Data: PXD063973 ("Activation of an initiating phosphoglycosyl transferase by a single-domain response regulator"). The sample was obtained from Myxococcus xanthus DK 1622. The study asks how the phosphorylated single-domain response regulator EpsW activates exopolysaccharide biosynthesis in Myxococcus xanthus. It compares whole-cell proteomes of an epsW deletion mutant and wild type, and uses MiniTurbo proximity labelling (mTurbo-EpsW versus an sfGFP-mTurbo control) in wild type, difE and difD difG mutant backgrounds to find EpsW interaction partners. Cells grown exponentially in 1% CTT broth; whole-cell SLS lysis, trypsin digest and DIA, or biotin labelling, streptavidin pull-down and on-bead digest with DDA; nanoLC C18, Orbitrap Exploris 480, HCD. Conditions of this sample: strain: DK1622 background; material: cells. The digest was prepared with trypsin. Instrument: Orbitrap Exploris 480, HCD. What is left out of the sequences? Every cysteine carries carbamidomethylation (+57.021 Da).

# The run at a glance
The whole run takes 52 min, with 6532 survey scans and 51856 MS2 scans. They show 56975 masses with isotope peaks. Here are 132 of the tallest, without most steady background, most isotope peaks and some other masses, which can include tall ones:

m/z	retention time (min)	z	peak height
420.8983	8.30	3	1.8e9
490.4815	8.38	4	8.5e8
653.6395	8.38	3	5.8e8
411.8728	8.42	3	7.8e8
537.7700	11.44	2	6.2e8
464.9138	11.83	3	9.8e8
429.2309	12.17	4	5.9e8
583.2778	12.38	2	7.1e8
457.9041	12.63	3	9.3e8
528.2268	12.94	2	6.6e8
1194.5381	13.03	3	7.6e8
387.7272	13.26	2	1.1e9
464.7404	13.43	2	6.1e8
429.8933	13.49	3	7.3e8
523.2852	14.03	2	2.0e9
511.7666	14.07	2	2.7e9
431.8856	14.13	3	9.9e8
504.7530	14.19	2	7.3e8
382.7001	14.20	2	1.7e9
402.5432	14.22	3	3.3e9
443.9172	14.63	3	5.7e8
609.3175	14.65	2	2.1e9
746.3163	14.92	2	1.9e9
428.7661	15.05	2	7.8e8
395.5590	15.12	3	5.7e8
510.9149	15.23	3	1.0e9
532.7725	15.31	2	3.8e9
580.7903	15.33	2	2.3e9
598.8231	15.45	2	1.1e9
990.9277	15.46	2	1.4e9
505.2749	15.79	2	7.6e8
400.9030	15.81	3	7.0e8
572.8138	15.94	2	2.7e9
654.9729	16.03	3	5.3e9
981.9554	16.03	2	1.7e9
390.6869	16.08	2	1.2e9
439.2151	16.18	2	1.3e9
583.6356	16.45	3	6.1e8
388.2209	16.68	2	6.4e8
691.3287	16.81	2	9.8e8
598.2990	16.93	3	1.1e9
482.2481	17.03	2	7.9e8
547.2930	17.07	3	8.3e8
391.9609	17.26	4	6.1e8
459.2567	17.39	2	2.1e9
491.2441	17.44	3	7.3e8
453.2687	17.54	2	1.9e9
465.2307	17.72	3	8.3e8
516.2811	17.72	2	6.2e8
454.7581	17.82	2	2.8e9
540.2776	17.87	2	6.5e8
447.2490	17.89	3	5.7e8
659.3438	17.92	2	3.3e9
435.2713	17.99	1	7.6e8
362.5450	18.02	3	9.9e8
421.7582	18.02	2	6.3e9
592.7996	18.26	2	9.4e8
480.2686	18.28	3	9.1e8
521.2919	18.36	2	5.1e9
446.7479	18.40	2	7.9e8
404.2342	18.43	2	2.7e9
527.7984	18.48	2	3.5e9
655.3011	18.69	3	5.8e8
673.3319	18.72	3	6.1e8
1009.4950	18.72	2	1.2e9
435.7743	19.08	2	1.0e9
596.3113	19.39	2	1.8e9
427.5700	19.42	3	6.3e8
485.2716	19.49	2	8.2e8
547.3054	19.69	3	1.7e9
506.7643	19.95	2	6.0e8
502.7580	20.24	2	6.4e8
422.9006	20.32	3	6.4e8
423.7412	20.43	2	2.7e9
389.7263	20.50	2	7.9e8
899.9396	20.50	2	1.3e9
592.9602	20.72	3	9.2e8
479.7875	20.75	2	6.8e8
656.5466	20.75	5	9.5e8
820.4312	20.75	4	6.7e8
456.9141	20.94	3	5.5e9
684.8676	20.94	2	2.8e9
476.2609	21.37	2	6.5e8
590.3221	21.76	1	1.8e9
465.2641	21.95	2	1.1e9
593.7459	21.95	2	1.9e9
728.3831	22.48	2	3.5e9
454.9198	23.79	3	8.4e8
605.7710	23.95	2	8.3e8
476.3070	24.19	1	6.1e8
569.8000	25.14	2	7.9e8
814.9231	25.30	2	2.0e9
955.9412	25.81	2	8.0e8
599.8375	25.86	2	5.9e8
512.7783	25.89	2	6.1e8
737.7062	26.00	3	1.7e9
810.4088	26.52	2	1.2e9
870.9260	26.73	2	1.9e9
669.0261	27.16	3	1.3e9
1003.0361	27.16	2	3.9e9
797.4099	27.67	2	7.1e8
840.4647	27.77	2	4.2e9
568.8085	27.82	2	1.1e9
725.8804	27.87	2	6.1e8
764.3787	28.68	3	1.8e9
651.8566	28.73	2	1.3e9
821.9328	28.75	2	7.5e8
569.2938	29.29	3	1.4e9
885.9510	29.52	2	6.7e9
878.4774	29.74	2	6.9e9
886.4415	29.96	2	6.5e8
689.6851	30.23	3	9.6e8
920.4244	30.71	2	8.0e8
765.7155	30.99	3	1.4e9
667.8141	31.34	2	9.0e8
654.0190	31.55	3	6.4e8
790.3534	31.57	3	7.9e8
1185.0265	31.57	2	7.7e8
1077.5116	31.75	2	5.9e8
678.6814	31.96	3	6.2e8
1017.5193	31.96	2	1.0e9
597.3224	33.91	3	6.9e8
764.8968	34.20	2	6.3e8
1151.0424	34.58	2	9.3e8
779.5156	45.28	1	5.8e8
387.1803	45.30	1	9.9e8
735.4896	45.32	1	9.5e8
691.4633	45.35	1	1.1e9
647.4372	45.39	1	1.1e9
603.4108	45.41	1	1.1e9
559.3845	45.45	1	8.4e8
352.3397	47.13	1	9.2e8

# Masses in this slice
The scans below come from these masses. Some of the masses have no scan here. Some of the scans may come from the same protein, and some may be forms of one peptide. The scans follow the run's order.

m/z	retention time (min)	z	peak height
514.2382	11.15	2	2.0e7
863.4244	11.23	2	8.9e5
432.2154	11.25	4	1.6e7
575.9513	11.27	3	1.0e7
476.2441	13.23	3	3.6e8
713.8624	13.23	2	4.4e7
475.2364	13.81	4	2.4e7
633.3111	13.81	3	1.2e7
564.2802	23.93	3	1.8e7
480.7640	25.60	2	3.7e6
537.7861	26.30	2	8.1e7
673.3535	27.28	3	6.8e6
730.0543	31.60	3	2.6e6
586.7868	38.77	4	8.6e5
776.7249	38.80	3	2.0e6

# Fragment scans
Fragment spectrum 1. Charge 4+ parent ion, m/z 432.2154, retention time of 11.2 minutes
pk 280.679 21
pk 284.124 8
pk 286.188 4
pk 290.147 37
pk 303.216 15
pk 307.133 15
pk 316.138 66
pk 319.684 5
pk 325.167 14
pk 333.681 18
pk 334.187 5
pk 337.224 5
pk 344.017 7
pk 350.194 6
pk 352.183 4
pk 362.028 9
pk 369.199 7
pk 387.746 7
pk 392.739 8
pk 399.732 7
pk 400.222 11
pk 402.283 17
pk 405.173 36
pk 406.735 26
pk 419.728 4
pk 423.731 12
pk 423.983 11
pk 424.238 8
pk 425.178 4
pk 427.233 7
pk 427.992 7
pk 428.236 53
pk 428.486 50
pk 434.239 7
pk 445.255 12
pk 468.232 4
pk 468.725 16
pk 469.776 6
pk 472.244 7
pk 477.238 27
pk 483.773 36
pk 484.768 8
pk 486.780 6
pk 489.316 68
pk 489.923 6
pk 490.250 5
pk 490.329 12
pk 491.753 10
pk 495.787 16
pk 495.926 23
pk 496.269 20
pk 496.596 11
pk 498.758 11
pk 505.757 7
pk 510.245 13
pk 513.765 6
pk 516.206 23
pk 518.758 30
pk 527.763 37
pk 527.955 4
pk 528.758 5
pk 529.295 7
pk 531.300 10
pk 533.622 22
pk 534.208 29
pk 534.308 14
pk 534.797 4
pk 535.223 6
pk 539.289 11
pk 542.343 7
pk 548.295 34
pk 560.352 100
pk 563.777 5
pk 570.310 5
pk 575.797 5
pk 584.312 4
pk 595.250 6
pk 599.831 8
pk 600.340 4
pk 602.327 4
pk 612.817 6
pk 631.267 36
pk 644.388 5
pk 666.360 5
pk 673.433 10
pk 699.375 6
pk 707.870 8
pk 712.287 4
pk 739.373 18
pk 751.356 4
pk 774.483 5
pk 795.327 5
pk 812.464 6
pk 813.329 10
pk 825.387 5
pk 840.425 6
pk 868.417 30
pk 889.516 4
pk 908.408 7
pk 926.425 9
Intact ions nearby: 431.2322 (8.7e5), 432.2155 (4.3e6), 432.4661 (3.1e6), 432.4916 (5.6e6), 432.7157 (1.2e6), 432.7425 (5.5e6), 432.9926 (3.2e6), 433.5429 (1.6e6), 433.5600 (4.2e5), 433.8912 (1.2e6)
Annotated peaks: 284.124 is int(PGE) | 290.147 is y2 | 307.133 is y5-H2O^2+ | 316.138 is y5^2+ | 350.194 is b6^2+ | 405.173 is y3 | 406.735 is b7^2+ | 483.773 is b9^2+ | 516.206 is y4-H2O | 539.289 is b10-H2O^2+ | 548.295 is b10^2+ | 631.267 is y5 | 699.375 is b6 | 812.464 is b7
Proposed peptide: VKGEERIPGEPEDDR
Assignment confidence: 0.99
Probably mixed in: KLASEHATDTIASVKR (4+, m/z 432.49): 303.216 is y2 | 402.283 is y3 | 489.316 is y4 | 529.295 is b5 | 560.352 is y5 | 666.360 is b6 | 673.433 is y6 | 774.483 is y7 | 889.516 is y8

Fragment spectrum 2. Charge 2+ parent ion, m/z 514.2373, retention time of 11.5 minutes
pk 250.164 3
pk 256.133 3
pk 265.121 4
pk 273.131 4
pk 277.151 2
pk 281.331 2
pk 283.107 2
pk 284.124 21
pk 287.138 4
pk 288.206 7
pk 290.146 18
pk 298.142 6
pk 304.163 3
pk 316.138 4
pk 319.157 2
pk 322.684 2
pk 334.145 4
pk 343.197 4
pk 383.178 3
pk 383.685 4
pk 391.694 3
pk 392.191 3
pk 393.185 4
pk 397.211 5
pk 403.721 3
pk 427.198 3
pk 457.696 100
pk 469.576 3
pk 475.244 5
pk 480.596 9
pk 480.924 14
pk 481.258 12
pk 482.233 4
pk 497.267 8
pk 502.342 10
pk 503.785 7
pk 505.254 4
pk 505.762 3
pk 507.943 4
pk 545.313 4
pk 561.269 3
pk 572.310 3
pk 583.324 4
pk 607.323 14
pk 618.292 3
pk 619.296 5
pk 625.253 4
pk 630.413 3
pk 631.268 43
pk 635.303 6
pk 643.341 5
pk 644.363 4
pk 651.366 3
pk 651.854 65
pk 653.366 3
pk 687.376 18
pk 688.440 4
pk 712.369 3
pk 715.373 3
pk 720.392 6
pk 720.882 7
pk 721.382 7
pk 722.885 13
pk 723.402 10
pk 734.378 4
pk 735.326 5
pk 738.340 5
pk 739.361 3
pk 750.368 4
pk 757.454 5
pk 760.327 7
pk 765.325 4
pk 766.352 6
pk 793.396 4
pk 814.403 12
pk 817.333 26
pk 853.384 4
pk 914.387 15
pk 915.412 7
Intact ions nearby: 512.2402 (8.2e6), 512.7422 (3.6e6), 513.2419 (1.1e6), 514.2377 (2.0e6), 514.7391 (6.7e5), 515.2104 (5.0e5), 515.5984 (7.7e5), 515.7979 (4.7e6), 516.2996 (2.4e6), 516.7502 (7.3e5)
Annotated peaks: 284.124 is int(PGE) | 287.138 is y2-NH3 | 304.163 is y2 | 316.138 is y5^2+ | 397.211 is b4 | 457.696 is y8^2+ | 631.268 is y5 | 817.333 is y7 | 914.387 is y8
Proposed peptide: IPGEPDDER
Assignment confidence: 0.55
Alternatives: IPGEPEDDR [0.05]
More than one sequence is compatible with the scan.

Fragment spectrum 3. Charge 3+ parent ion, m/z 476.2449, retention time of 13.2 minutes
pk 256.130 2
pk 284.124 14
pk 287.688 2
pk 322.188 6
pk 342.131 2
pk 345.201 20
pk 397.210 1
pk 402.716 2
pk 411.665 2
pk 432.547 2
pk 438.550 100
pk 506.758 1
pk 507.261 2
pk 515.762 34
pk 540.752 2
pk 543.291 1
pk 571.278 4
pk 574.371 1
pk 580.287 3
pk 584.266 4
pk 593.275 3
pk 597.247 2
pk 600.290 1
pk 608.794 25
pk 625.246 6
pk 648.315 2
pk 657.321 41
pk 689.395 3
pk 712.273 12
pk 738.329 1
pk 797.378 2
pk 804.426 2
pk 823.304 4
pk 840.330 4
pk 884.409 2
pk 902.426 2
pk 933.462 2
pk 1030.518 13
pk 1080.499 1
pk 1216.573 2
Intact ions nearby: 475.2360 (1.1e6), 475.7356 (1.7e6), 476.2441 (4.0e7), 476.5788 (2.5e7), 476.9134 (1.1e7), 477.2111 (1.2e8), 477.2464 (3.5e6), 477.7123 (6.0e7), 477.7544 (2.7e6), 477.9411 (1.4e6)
Annotated peaks: 284.124 is int(PGE) | 287.688 is y5^2+ | 342.131 is int(PED) | 345.201 is y6^2+ | 397.210 is b4 | 402.716 is y7^2+ | 438.550 is y12^3+ | 506.758 is y9-H2O^2+ | 507.261 is y9-H2O^2+ isotope | 515.762 is y9^2+ | 540.752 is b10^2+ | 571.278 is y10-H2O^2+ | 574.371 is y5 | 580.287 is y10^2+ | 600.290 is y11-NH3^2+ | 608.794 is y11^2+ | 625.246 is int(PGEPED) | 648.315 is y12-H2O^2+ | 657.321 is y12^2+ | 689.395 is y6 | 738.329 is b7 | 804.426 is y7 | 933.462 is y8 | 1030.518 is y9 | 1080.499 is b10 | 1216.573 is y11
Proposed peptide: IPGEPEDDRALSK
Assignment confidence: 0.99

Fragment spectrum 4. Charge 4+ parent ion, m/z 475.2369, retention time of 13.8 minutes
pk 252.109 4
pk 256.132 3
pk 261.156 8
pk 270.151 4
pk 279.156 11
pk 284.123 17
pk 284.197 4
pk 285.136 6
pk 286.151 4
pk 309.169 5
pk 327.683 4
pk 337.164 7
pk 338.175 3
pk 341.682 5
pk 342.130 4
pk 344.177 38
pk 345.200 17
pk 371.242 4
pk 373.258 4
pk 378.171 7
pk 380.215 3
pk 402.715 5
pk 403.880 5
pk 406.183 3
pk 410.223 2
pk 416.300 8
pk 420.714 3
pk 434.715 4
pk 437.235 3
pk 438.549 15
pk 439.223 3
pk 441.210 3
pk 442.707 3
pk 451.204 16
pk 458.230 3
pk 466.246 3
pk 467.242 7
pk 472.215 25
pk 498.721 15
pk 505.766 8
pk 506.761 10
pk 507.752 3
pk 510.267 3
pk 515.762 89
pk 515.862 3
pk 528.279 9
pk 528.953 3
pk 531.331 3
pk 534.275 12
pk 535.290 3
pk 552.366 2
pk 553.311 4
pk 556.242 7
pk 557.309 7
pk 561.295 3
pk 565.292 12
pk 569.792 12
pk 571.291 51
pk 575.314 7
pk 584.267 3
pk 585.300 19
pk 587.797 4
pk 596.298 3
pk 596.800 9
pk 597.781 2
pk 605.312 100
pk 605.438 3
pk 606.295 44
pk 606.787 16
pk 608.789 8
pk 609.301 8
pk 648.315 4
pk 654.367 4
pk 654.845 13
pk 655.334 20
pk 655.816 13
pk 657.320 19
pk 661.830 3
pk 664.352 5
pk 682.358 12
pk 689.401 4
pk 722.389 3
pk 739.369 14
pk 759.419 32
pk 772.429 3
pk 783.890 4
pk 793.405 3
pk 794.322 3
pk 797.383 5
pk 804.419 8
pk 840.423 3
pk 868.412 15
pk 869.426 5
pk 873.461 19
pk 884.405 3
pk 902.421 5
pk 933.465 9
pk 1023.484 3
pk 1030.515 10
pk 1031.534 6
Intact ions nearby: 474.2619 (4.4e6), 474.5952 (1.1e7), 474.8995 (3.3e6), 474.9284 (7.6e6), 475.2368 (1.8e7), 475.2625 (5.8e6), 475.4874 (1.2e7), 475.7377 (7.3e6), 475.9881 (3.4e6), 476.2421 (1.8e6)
Relative to scan 3, the neutral mass is about 471.21 Da heavier. The peaks in common include scan 3's y7, y7^2+, y8, y9, y9^2+, y11^2+, y12^2+ and y12^3+. Shifted by that mass: that scan's b4 to 868.412 (b8 here).
Annotated peaks: 284.123 is int(PGE) | 286.151 is int(ER) | 341.682 is b6^2+ | 342.130 is int(PED) | 344.177 is y9^3+ | 345.200 is y6^2+ | 402.715 is y7^2+ | 434.715 is b8^2+ | 438.549 is y12^3+ | 458.230 is y8-H2O^2+ | 472.215 is b4 | 506.761 is y9-H2O^2+ | 515.762 is y9^2+ | 528.279 is y14^3+ | 557.309 is a5 | 571.291 is y15^3+ | 585.300 is b5 | 608.789 is y11^2+ | 648.315 is y12-H2O^2+ | 657.320 is y12^2+ | 682.358 is b6 | 689.401 is y6 | 739.369 is b7 | 804.419 is y7 | 840.423 is a8 | 868.412 is b8 | 933.465 is y8 | 1030.515 is y9
Proposed peptide: GEERIPGEPEDDRALSK
Assignment confidence: 0.99
Probably mixed in: LVAAGHNPMDIKR (3+, m/z 474.59): 284.197 is b3 | 416.300 is y3 | 759.419 is y6 | 873.461 is y7

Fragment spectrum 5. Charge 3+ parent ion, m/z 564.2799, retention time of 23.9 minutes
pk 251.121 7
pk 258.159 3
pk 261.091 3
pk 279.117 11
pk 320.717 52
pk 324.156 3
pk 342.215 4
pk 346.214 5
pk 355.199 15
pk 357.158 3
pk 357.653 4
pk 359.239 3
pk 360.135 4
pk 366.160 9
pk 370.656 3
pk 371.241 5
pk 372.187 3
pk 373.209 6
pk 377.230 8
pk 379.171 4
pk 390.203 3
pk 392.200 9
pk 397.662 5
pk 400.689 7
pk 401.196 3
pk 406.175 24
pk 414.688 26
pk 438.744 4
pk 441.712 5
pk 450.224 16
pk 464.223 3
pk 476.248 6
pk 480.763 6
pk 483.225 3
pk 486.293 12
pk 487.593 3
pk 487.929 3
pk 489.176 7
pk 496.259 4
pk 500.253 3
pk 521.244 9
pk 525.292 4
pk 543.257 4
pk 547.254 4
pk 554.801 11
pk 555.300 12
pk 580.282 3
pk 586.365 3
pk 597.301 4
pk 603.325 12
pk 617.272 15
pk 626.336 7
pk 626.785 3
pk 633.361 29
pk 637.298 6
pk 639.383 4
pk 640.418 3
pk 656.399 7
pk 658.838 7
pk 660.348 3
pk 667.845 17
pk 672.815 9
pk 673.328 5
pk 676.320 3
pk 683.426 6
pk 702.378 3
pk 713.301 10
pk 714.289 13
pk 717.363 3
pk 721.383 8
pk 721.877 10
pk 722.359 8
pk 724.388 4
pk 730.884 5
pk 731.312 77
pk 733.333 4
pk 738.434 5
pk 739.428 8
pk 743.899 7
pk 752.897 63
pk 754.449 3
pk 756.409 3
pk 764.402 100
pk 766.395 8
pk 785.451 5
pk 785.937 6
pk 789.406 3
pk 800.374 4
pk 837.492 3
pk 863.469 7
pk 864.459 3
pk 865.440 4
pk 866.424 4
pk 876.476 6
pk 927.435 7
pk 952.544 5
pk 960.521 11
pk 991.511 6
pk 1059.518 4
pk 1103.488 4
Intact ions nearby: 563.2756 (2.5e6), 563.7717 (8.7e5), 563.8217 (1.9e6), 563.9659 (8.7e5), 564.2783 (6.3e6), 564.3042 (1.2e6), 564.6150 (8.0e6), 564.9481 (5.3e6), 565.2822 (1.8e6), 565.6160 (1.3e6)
Annotated peaks: 251.121 is int(MF-CO) | 279.117 is int(MF) | 355.199 is y3-H2O | 357.158 is b6-H2O^2+ | 360.135 is b3 | 366.160 is b6^2+ | 372.187 is int(EKN) | 373.209 is y3 | 390.203 is int(FLE) | 392.200 is int(MFL) | 406.175 is b7-NH3^2+ | 414.688 is b7^2+ | 464.223 is b8^2+ | 480.763 is y8^2+ | 486.293 is y4 | 489.176 is b4 | 521.244 is int(MFLE) | 617.272 is b5 | 633.361 is y5 | 713.301 is b6-H2O | 714.289 is b6-NH3 | 717.363 is int(PVMFLE) | 721.383 is y12-H2O^2+ | 721.877 is y12-NH3^2+ | 731.312 is b6 | 764.402 is y6 | 863.469 is y7 | 927.435 is b8 | 960.521 is y8
Proposed peptide: ACQEKNPVMFLEPK
Assignment confidence: 0.99

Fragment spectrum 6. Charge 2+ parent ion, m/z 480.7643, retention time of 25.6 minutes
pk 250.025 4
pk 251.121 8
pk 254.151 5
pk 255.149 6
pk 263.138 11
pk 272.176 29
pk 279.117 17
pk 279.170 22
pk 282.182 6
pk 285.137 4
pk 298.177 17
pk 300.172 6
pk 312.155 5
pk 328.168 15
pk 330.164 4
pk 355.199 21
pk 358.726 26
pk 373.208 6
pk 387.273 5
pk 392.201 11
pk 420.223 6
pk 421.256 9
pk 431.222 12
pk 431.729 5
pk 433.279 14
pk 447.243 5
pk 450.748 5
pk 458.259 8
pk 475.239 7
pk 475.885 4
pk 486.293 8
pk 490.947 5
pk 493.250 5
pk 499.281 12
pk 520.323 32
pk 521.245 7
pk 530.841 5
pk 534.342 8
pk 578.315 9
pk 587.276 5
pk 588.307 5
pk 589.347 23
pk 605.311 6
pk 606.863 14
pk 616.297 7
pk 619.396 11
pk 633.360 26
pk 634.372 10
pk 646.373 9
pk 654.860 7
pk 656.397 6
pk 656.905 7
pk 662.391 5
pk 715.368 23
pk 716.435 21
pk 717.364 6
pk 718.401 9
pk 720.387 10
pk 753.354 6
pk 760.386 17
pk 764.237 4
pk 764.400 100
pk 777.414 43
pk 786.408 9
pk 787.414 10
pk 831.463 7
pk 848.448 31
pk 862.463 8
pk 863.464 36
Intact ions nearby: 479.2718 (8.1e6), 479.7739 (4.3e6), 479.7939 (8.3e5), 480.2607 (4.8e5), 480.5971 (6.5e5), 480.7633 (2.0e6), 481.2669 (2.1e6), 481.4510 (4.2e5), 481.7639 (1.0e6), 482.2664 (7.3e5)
Against scan 5, this peptide measures about 730.30 Da lighter. Recurring here: that scan's y3, y4, y5, y6 and y7.
Annotated peaks: 300.172 is a3 | 328.168 is b3 | 355.199 is y3-H2O | 373.208 is y3 | 392.201 is int(MFL) | 447.243 is a4 | 475.239 is b4 | 486.293 is y4 | 521.245 is int(MFLE) | 633.360 is y5 | 717.364 is b6 | 764.400 is y6 | 863.464 is y7
Proposed peptide: PVMFLEPK
Assignment confidence: 0.99

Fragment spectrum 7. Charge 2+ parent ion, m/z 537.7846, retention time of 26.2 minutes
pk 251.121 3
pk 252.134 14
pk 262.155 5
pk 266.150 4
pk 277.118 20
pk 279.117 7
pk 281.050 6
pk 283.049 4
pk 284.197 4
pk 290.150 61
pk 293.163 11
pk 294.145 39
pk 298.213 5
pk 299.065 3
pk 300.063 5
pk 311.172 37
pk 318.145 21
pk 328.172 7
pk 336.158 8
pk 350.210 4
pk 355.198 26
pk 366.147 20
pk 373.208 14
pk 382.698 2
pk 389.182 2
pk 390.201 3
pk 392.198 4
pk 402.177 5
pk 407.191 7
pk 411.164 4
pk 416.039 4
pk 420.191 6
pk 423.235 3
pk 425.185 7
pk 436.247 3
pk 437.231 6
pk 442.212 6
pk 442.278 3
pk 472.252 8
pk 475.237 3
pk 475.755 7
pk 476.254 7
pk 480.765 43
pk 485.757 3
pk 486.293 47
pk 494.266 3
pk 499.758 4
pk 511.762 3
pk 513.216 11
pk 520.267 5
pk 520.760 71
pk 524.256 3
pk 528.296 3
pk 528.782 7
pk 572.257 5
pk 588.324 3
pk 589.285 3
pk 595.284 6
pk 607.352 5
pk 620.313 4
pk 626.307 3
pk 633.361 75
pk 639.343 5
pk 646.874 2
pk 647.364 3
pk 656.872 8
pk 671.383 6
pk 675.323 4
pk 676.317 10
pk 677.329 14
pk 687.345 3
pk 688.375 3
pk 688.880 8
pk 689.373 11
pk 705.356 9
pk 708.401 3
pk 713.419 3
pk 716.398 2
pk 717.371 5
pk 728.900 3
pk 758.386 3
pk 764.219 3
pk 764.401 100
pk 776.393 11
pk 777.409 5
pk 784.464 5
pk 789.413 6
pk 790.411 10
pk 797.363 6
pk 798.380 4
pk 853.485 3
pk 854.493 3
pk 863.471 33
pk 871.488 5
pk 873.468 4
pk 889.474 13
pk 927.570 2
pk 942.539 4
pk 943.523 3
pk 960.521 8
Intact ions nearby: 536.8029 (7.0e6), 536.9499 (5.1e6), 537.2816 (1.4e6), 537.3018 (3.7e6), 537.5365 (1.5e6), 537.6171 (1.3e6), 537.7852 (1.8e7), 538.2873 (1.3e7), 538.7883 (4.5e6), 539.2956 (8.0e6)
Relative to scan 6, this peptide measures about 114.04 Da heavier. Recurring here: that scan's y3, y4, y5, y6 and y7. Moved by the same mass: that scan's b3 to 442.212 (b4 here), b4 to 589.285 (b5 here).
Annotated peaks: 251.121 is int(MF-CO) | 279.117 is int(MF) | 293.163 is b3-H2O | 294.145 is b3-NH3 | 311.172 is b3 | 328.172 is int(PVM) | 355.198 is y3-H2O | 373.208 is y3 | 390.201 is int(FLE) | 392.198 is int(MFL) | 423.235 is y7-H2O^2+ | 425.185 is b4-NH3 | 442.212 is b4 | 472.252 is y8-NH3^2+ | 475.237 is int(PVMF) | 480.765 is y8^2+ | 486.293 is y4 | 528.782 is precursor-H2O^2+ | 572.257 is b5-NH3 | 588.324 is int(PVMFL) | 589.285 is b5 | 633.361 is y5 | 764.401 is y6 | 863.471 is y7 | 960.521 is y8
Proposed peptide: NPVMFLEPK
Assignment confidence: 0.99

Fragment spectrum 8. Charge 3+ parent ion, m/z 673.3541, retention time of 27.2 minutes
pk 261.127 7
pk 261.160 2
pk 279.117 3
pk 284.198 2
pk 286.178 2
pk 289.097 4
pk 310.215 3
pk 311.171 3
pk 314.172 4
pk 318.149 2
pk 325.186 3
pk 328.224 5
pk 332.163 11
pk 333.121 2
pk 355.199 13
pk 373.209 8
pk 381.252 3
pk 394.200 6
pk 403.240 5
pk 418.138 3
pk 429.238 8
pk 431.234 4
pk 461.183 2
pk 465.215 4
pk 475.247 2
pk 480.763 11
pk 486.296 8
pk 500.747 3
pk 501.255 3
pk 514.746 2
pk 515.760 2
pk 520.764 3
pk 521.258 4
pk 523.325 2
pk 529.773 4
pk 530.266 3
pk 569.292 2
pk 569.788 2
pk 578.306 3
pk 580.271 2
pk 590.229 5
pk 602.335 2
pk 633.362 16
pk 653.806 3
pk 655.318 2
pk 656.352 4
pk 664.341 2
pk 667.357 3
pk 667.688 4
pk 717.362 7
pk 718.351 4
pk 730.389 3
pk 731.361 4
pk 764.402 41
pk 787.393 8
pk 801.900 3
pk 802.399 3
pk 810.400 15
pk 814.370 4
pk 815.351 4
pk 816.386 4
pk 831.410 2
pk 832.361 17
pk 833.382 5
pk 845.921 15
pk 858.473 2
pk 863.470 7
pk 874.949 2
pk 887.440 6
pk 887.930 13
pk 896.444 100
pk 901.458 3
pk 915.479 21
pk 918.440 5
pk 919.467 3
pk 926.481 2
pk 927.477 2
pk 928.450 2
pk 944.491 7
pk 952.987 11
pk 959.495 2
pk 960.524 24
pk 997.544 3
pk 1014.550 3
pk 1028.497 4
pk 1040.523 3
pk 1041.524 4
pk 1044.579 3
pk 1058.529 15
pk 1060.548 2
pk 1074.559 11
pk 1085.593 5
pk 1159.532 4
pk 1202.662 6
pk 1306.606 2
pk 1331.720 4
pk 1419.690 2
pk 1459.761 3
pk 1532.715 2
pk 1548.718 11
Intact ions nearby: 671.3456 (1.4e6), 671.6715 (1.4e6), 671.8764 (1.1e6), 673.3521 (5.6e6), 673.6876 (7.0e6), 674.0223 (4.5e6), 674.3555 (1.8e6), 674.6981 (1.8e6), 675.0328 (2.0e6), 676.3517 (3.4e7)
Against scan 5, the neutral mass is about 327.22 Da heavier. The peaks in common include that scan's y3, y4, y5, y6, y7, y8 and y8^2+. Moved by the same mass, divided by the ion's charge: scan 5's b4 to 816.386 (b7 here), b5 to 944.491 (b8 here), b6 to 1058.529 (b9 here), b6^2+ to 529.773 (b9^2+ here).
Annotated peaks: 261.160 is int(FL) | 279.117 is int(MF) | 286.178 is int(ITA) | 289.097 is int(CQ) | 310.215 is b3-H2O | 311.171 is int(NPV) | 328.224 is b3 | 333.121 is int(TAC) | 355.199 is y3-H2O | 373.209 is y3 | 381.252 is b4-H2O | 418.138 is int(CQE) | 461.183 is int(TACQ) | 480.763 is y8^2+ | 486.296 is y4 | 520.764 is b9-H2O^2+ | 521.258 is b9-NH3^2+ | 529.773 is b9^2+ | 569.292 is b10-H2O^2+ | 569.788 is b10-NH3^2+ | 633.362 is y5 | 667.357 is precursor-H2O^3+ | 667.688 is precursor-NH3^3+ | 717.362 is int(PVMFLE) | 730.389 is y12^2+ | 764.402 is y6 | 810.400 is y13^2+ | 816.386 is b7 | 845.921 is y14^2+ | 863.470 is y7 | 887.440 is y15-H2O^2+ | 896.444 is y15^2+ | 926.481 is b8-H2O | 927.477 is b8-H2O isotope | 944.491 is b8 | 952.987 is y16^2+ | 960.524 is y8 | 1040.523 is b9-H2O | 1041.524 is b9-H2O isotope | 1058.529 is b9 | 1074.559 is y9 | 1202.662 is y10 | 1331.720 is y11 | 1459.761 is y12
Proposed peptide: LITACQEKNPVMFLEPK
Assignment confidence: 0.99

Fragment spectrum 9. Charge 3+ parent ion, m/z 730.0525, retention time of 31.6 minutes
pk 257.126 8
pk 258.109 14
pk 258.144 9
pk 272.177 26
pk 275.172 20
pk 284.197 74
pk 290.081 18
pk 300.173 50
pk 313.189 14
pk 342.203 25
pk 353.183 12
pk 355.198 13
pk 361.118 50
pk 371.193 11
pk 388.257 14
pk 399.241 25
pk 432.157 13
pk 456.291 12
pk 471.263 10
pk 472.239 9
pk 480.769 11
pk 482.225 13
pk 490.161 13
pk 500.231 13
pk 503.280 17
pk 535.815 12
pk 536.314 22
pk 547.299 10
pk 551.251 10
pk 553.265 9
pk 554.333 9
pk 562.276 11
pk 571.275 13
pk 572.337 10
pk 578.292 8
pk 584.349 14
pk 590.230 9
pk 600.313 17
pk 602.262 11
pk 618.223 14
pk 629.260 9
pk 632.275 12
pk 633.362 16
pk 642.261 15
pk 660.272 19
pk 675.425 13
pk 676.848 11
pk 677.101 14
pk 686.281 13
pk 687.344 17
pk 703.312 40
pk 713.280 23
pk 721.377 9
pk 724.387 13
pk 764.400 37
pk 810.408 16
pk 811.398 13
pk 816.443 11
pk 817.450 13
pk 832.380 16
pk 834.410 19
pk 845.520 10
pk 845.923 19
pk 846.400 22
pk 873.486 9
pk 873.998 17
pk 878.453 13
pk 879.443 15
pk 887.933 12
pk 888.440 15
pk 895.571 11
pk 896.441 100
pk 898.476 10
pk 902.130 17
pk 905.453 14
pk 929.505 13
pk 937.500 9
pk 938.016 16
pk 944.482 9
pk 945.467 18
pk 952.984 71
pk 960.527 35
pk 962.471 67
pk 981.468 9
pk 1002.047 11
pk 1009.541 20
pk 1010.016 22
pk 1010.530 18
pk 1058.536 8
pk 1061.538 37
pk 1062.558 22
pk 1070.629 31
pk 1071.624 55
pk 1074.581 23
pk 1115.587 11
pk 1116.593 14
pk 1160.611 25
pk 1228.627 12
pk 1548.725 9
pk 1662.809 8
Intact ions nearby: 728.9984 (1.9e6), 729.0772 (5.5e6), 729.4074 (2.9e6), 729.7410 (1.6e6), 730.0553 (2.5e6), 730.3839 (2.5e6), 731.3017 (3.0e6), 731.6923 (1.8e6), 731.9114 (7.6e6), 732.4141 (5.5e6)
Against scan 8, this peptide measures about 170.10 Da heavier. The peaks in common include scan 8's y6, y8, y8^2+, y9, y13^2+, y14^2+, y15^2+ and y16^2+. Moved by the same mass: that scan's b9 to 1228.627 (b11 here).
Annotated peaks: 284.197 is b3 | 355.198 is y3-H2O | 480.769 is y8^2+ | 633.362 is y5 | 721.377 is y12-H2O^2+ | 724.387 is precursor-NH3^3+ | 764.400 is y6 | 810.408 is y13^2+ | 845.923 is y14^2+ | 887.933 is y15-NH3^2+ | 888.440 is y15-NH3^2+ isotope | 896.441 is y15^2+ | 944.482 is y16-NH3^2+ | 952.984 is y16^2+ | 960.527 is y8 | 1009.541 is y17^2+ | 1074.581 is y9 | 1228.627 is b11
Proposed peptide: GLLITACQEKNPVMFLEPK
Assignment confidence: 0.99

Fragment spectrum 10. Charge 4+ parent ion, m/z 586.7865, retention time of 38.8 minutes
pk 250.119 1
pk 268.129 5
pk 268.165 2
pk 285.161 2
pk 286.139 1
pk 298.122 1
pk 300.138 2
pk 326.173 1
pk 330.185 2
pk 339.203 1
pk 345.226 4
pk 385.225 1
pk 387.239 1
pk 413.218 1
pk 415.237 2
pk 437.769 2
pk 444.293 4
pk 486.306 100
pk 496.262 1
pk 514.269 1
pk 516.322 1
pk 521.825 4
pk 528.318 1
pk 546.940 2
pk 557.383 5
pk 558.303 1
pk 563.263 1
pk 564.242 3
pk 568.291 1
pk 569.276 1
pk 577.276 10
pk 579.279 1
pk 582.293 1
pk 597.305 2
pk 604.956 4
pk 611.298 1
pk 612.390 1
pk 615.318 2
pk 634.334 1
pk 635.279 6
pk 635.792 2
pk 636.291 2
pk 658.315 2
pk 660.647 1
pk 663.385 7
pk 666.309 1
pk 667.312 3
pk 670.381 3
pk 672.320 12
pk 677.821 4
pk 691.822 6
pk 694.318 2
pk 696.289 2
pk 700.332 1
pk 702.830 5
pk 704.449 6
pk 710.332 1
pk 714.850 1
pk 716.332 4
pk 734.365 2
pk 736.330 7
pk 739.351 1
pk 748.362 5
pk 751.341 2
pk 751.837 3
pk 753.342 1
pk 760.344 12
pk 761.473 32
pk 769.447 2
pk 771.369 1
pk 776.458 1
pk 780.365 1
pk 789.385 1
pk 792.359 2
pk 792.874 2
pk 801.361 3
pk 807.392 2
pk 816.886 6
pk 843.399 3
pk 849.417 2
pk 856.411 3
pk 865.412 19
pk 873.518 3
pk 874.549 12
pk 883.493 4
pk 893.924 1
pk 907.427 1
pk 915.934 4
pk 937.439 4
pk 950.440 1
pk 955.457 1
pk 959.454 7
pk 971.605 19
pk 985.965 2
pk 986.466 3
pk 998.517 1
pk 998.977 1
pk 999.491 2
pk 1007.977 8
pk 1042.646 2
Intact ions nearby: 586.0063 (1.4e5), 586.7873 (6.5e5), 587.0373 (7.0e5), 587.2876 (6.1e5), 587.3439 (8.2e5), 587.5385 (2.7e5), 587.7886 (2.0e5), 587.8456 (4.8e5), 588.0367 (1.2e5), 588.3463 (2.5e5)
Annotated peaks: no ion series assigned
Proposed peptide: no reliable match

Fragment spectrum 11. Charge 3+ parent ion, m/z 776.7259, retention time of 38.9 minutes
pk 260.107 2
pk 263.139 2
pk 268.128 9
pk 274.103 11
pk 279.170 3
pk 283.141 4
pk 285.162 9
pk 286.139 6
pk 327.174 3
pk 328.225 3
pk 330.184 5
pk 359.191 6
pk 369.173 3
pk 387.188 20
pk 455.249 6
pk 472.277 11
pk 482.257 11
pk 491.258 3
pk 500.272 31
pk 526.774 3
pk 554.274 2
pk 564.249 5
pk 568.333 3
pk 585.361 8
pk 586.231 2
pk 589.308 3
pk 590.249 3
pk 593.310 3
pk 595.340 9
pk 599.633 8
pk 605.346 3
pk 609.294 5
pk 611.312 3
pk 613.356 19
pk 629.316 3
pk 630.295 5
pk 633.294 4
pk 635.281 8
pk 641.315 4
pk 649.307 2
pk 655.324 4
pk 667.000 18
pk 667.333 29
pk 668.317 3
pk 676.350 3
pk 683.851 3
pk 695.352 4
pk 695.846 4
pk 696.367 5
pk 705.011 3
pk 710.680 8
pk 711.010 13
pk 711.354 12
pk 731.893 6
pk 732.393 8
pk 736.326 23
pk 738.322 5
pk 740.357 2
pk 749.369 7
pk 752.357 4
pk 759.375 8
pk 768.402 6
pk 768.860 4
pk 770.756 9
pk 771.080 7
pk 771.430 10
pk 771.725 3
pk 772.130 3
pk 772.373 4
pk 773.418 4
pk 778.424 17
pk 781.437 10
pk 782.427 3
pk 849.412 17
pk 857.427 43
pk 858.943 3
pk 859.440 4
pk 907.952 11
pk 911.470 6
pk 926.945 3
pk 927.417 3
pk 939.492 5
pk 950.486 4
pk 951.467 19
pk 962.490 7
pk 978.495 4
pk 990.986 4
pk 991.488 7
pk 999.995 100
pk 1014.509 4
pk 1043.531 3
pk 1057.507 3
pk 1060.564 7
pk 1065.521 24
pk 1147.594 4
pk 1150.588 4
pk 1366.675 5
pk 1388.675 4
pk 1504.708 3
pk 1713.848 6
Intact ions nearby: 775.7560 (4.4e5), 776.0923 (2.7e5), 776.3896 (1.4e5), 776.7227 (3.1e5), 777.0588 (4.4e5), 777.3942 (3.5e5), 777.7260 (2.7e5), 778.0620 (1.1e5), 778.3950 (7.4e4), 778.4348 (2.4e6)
Annotated peaks: 268.128 is int(PST-H2O) | 286.139 is int(PST) | 328.225 is int(LIT) | 330.184 is b3 | 387.188 is y3-NH3 | 564.249 is y4 | 635.281 is y5 | 667.000 is y18^3+ | 667.333 is y18^3+ isotope | 683.851 is y12^2+ | 710.680 is y19^3+ | 711.010 is y19^3+ isotope | 736.326 is y6 | 752.357 is y13^2+ | 849.412 is y7 | 857.427 is y15^2+ | 907.952 is y16^2+ | 951.467 is y17^2+ | 962.490 is y8 | 990.986 is y18-H2O^2+ | 991.488 is y18-NH3^2+ | 999.995 is y18^2+ | 1065.521 is y19^2+ | 1366.675 is b13 | 1713.848 is y15
Proposed peptide: VVMPSTPLDAYGLLITACQEK plus a sodium ion in place of a proton (+21.982 Da), site not determined
Assignment confidence: 0.90

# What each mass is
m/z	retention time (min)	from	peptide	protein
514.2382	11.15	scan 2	IPGEPDDER (uncertain)	-
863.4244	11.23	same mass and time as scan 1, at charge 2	VKGEERIPGEPEDDR	2-oxoisovalerate dehydrogenase complex, E1 component, beta subunit (Q1D3P0)
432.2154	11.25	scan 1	VKGEERIPGEPEDDR	2-oxoisovalerate dehydrogenase complex, E1 component, beta subunit (Q1D3P0)
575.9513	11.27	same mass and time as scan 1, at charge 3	VKGEERIPGEPEDDR	2-oxoisovalerate dehydrogenase complex, E1 component, beta subunit (Q1D3P0)
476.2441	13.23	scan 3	IPGEPEDDRALSK	2-oxoisovalerate dehydrogenase complex, E1 component, beta subunit (Q1D3P0)
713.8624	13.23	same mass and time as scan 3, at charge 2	IPGEPEDDRALSK	2-oxoisovalerate dehydrogenase complex, E1 component, beta subunit (Q1D3P0)
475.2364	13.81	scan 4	GEERIPGEPEDDRALSK	2-oxoisovalerate dehydrogenase complex, E1 component, beta subunit (Q1D3P0)
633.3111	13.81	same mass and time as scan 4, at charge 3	GEERIPGEPEDDRALSK	2-oxoisovalerate dehydrogenase complex, E1 component, beta subunit (Q1D3P0)
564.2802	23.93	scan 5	ACQEKNPVMFLEPK	2-oxoisovalerate dehydrogenase complex, E1 component, beta subunit (Q1D3P0)
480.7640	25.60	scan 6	PVMFLEPK	2-oxoisovalerate dehydrogenase complex, E1 component, beta subunit (Q1D3P0)
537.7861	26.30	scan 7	NPVMFLEPK	2-oxoisovalerate dehydrogenase complex, E1 component, beta subunit (Q1D3P0)
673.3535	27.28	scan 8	LITACQEKNPVMFLEPK	2-oxoisovalerate dehydrogenase complex, E1 component, beta subunit (Q1D3P0)
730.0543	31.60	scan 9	GLLITACQEKNPVMFLEPK	2-oxoisovalerate dehydrogenase complex, E1 component, beta subunit (Q1D3P0)
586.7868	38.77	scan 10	unlabelled	-
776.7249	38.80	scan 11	VVMPSTPLDAYGLLITACQEK and a sodium ion in place of a proton (+21.982 Da), position not fixed by the fragments	2-oxoisovalerate dehydrogenase complex, E1 component, beta subunit (Q1D3P0)

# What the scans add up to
- Scans 1, 3, 4, 5, 6, 7, 8, 9 and 11: 9 peptides of 2-oxoisovalerate dehydrogenase complex, E1 component, beta subunit (MXAN_4565, Q1D3P0). These scans cover residues 137-166 and 171-189 of its 352 residues.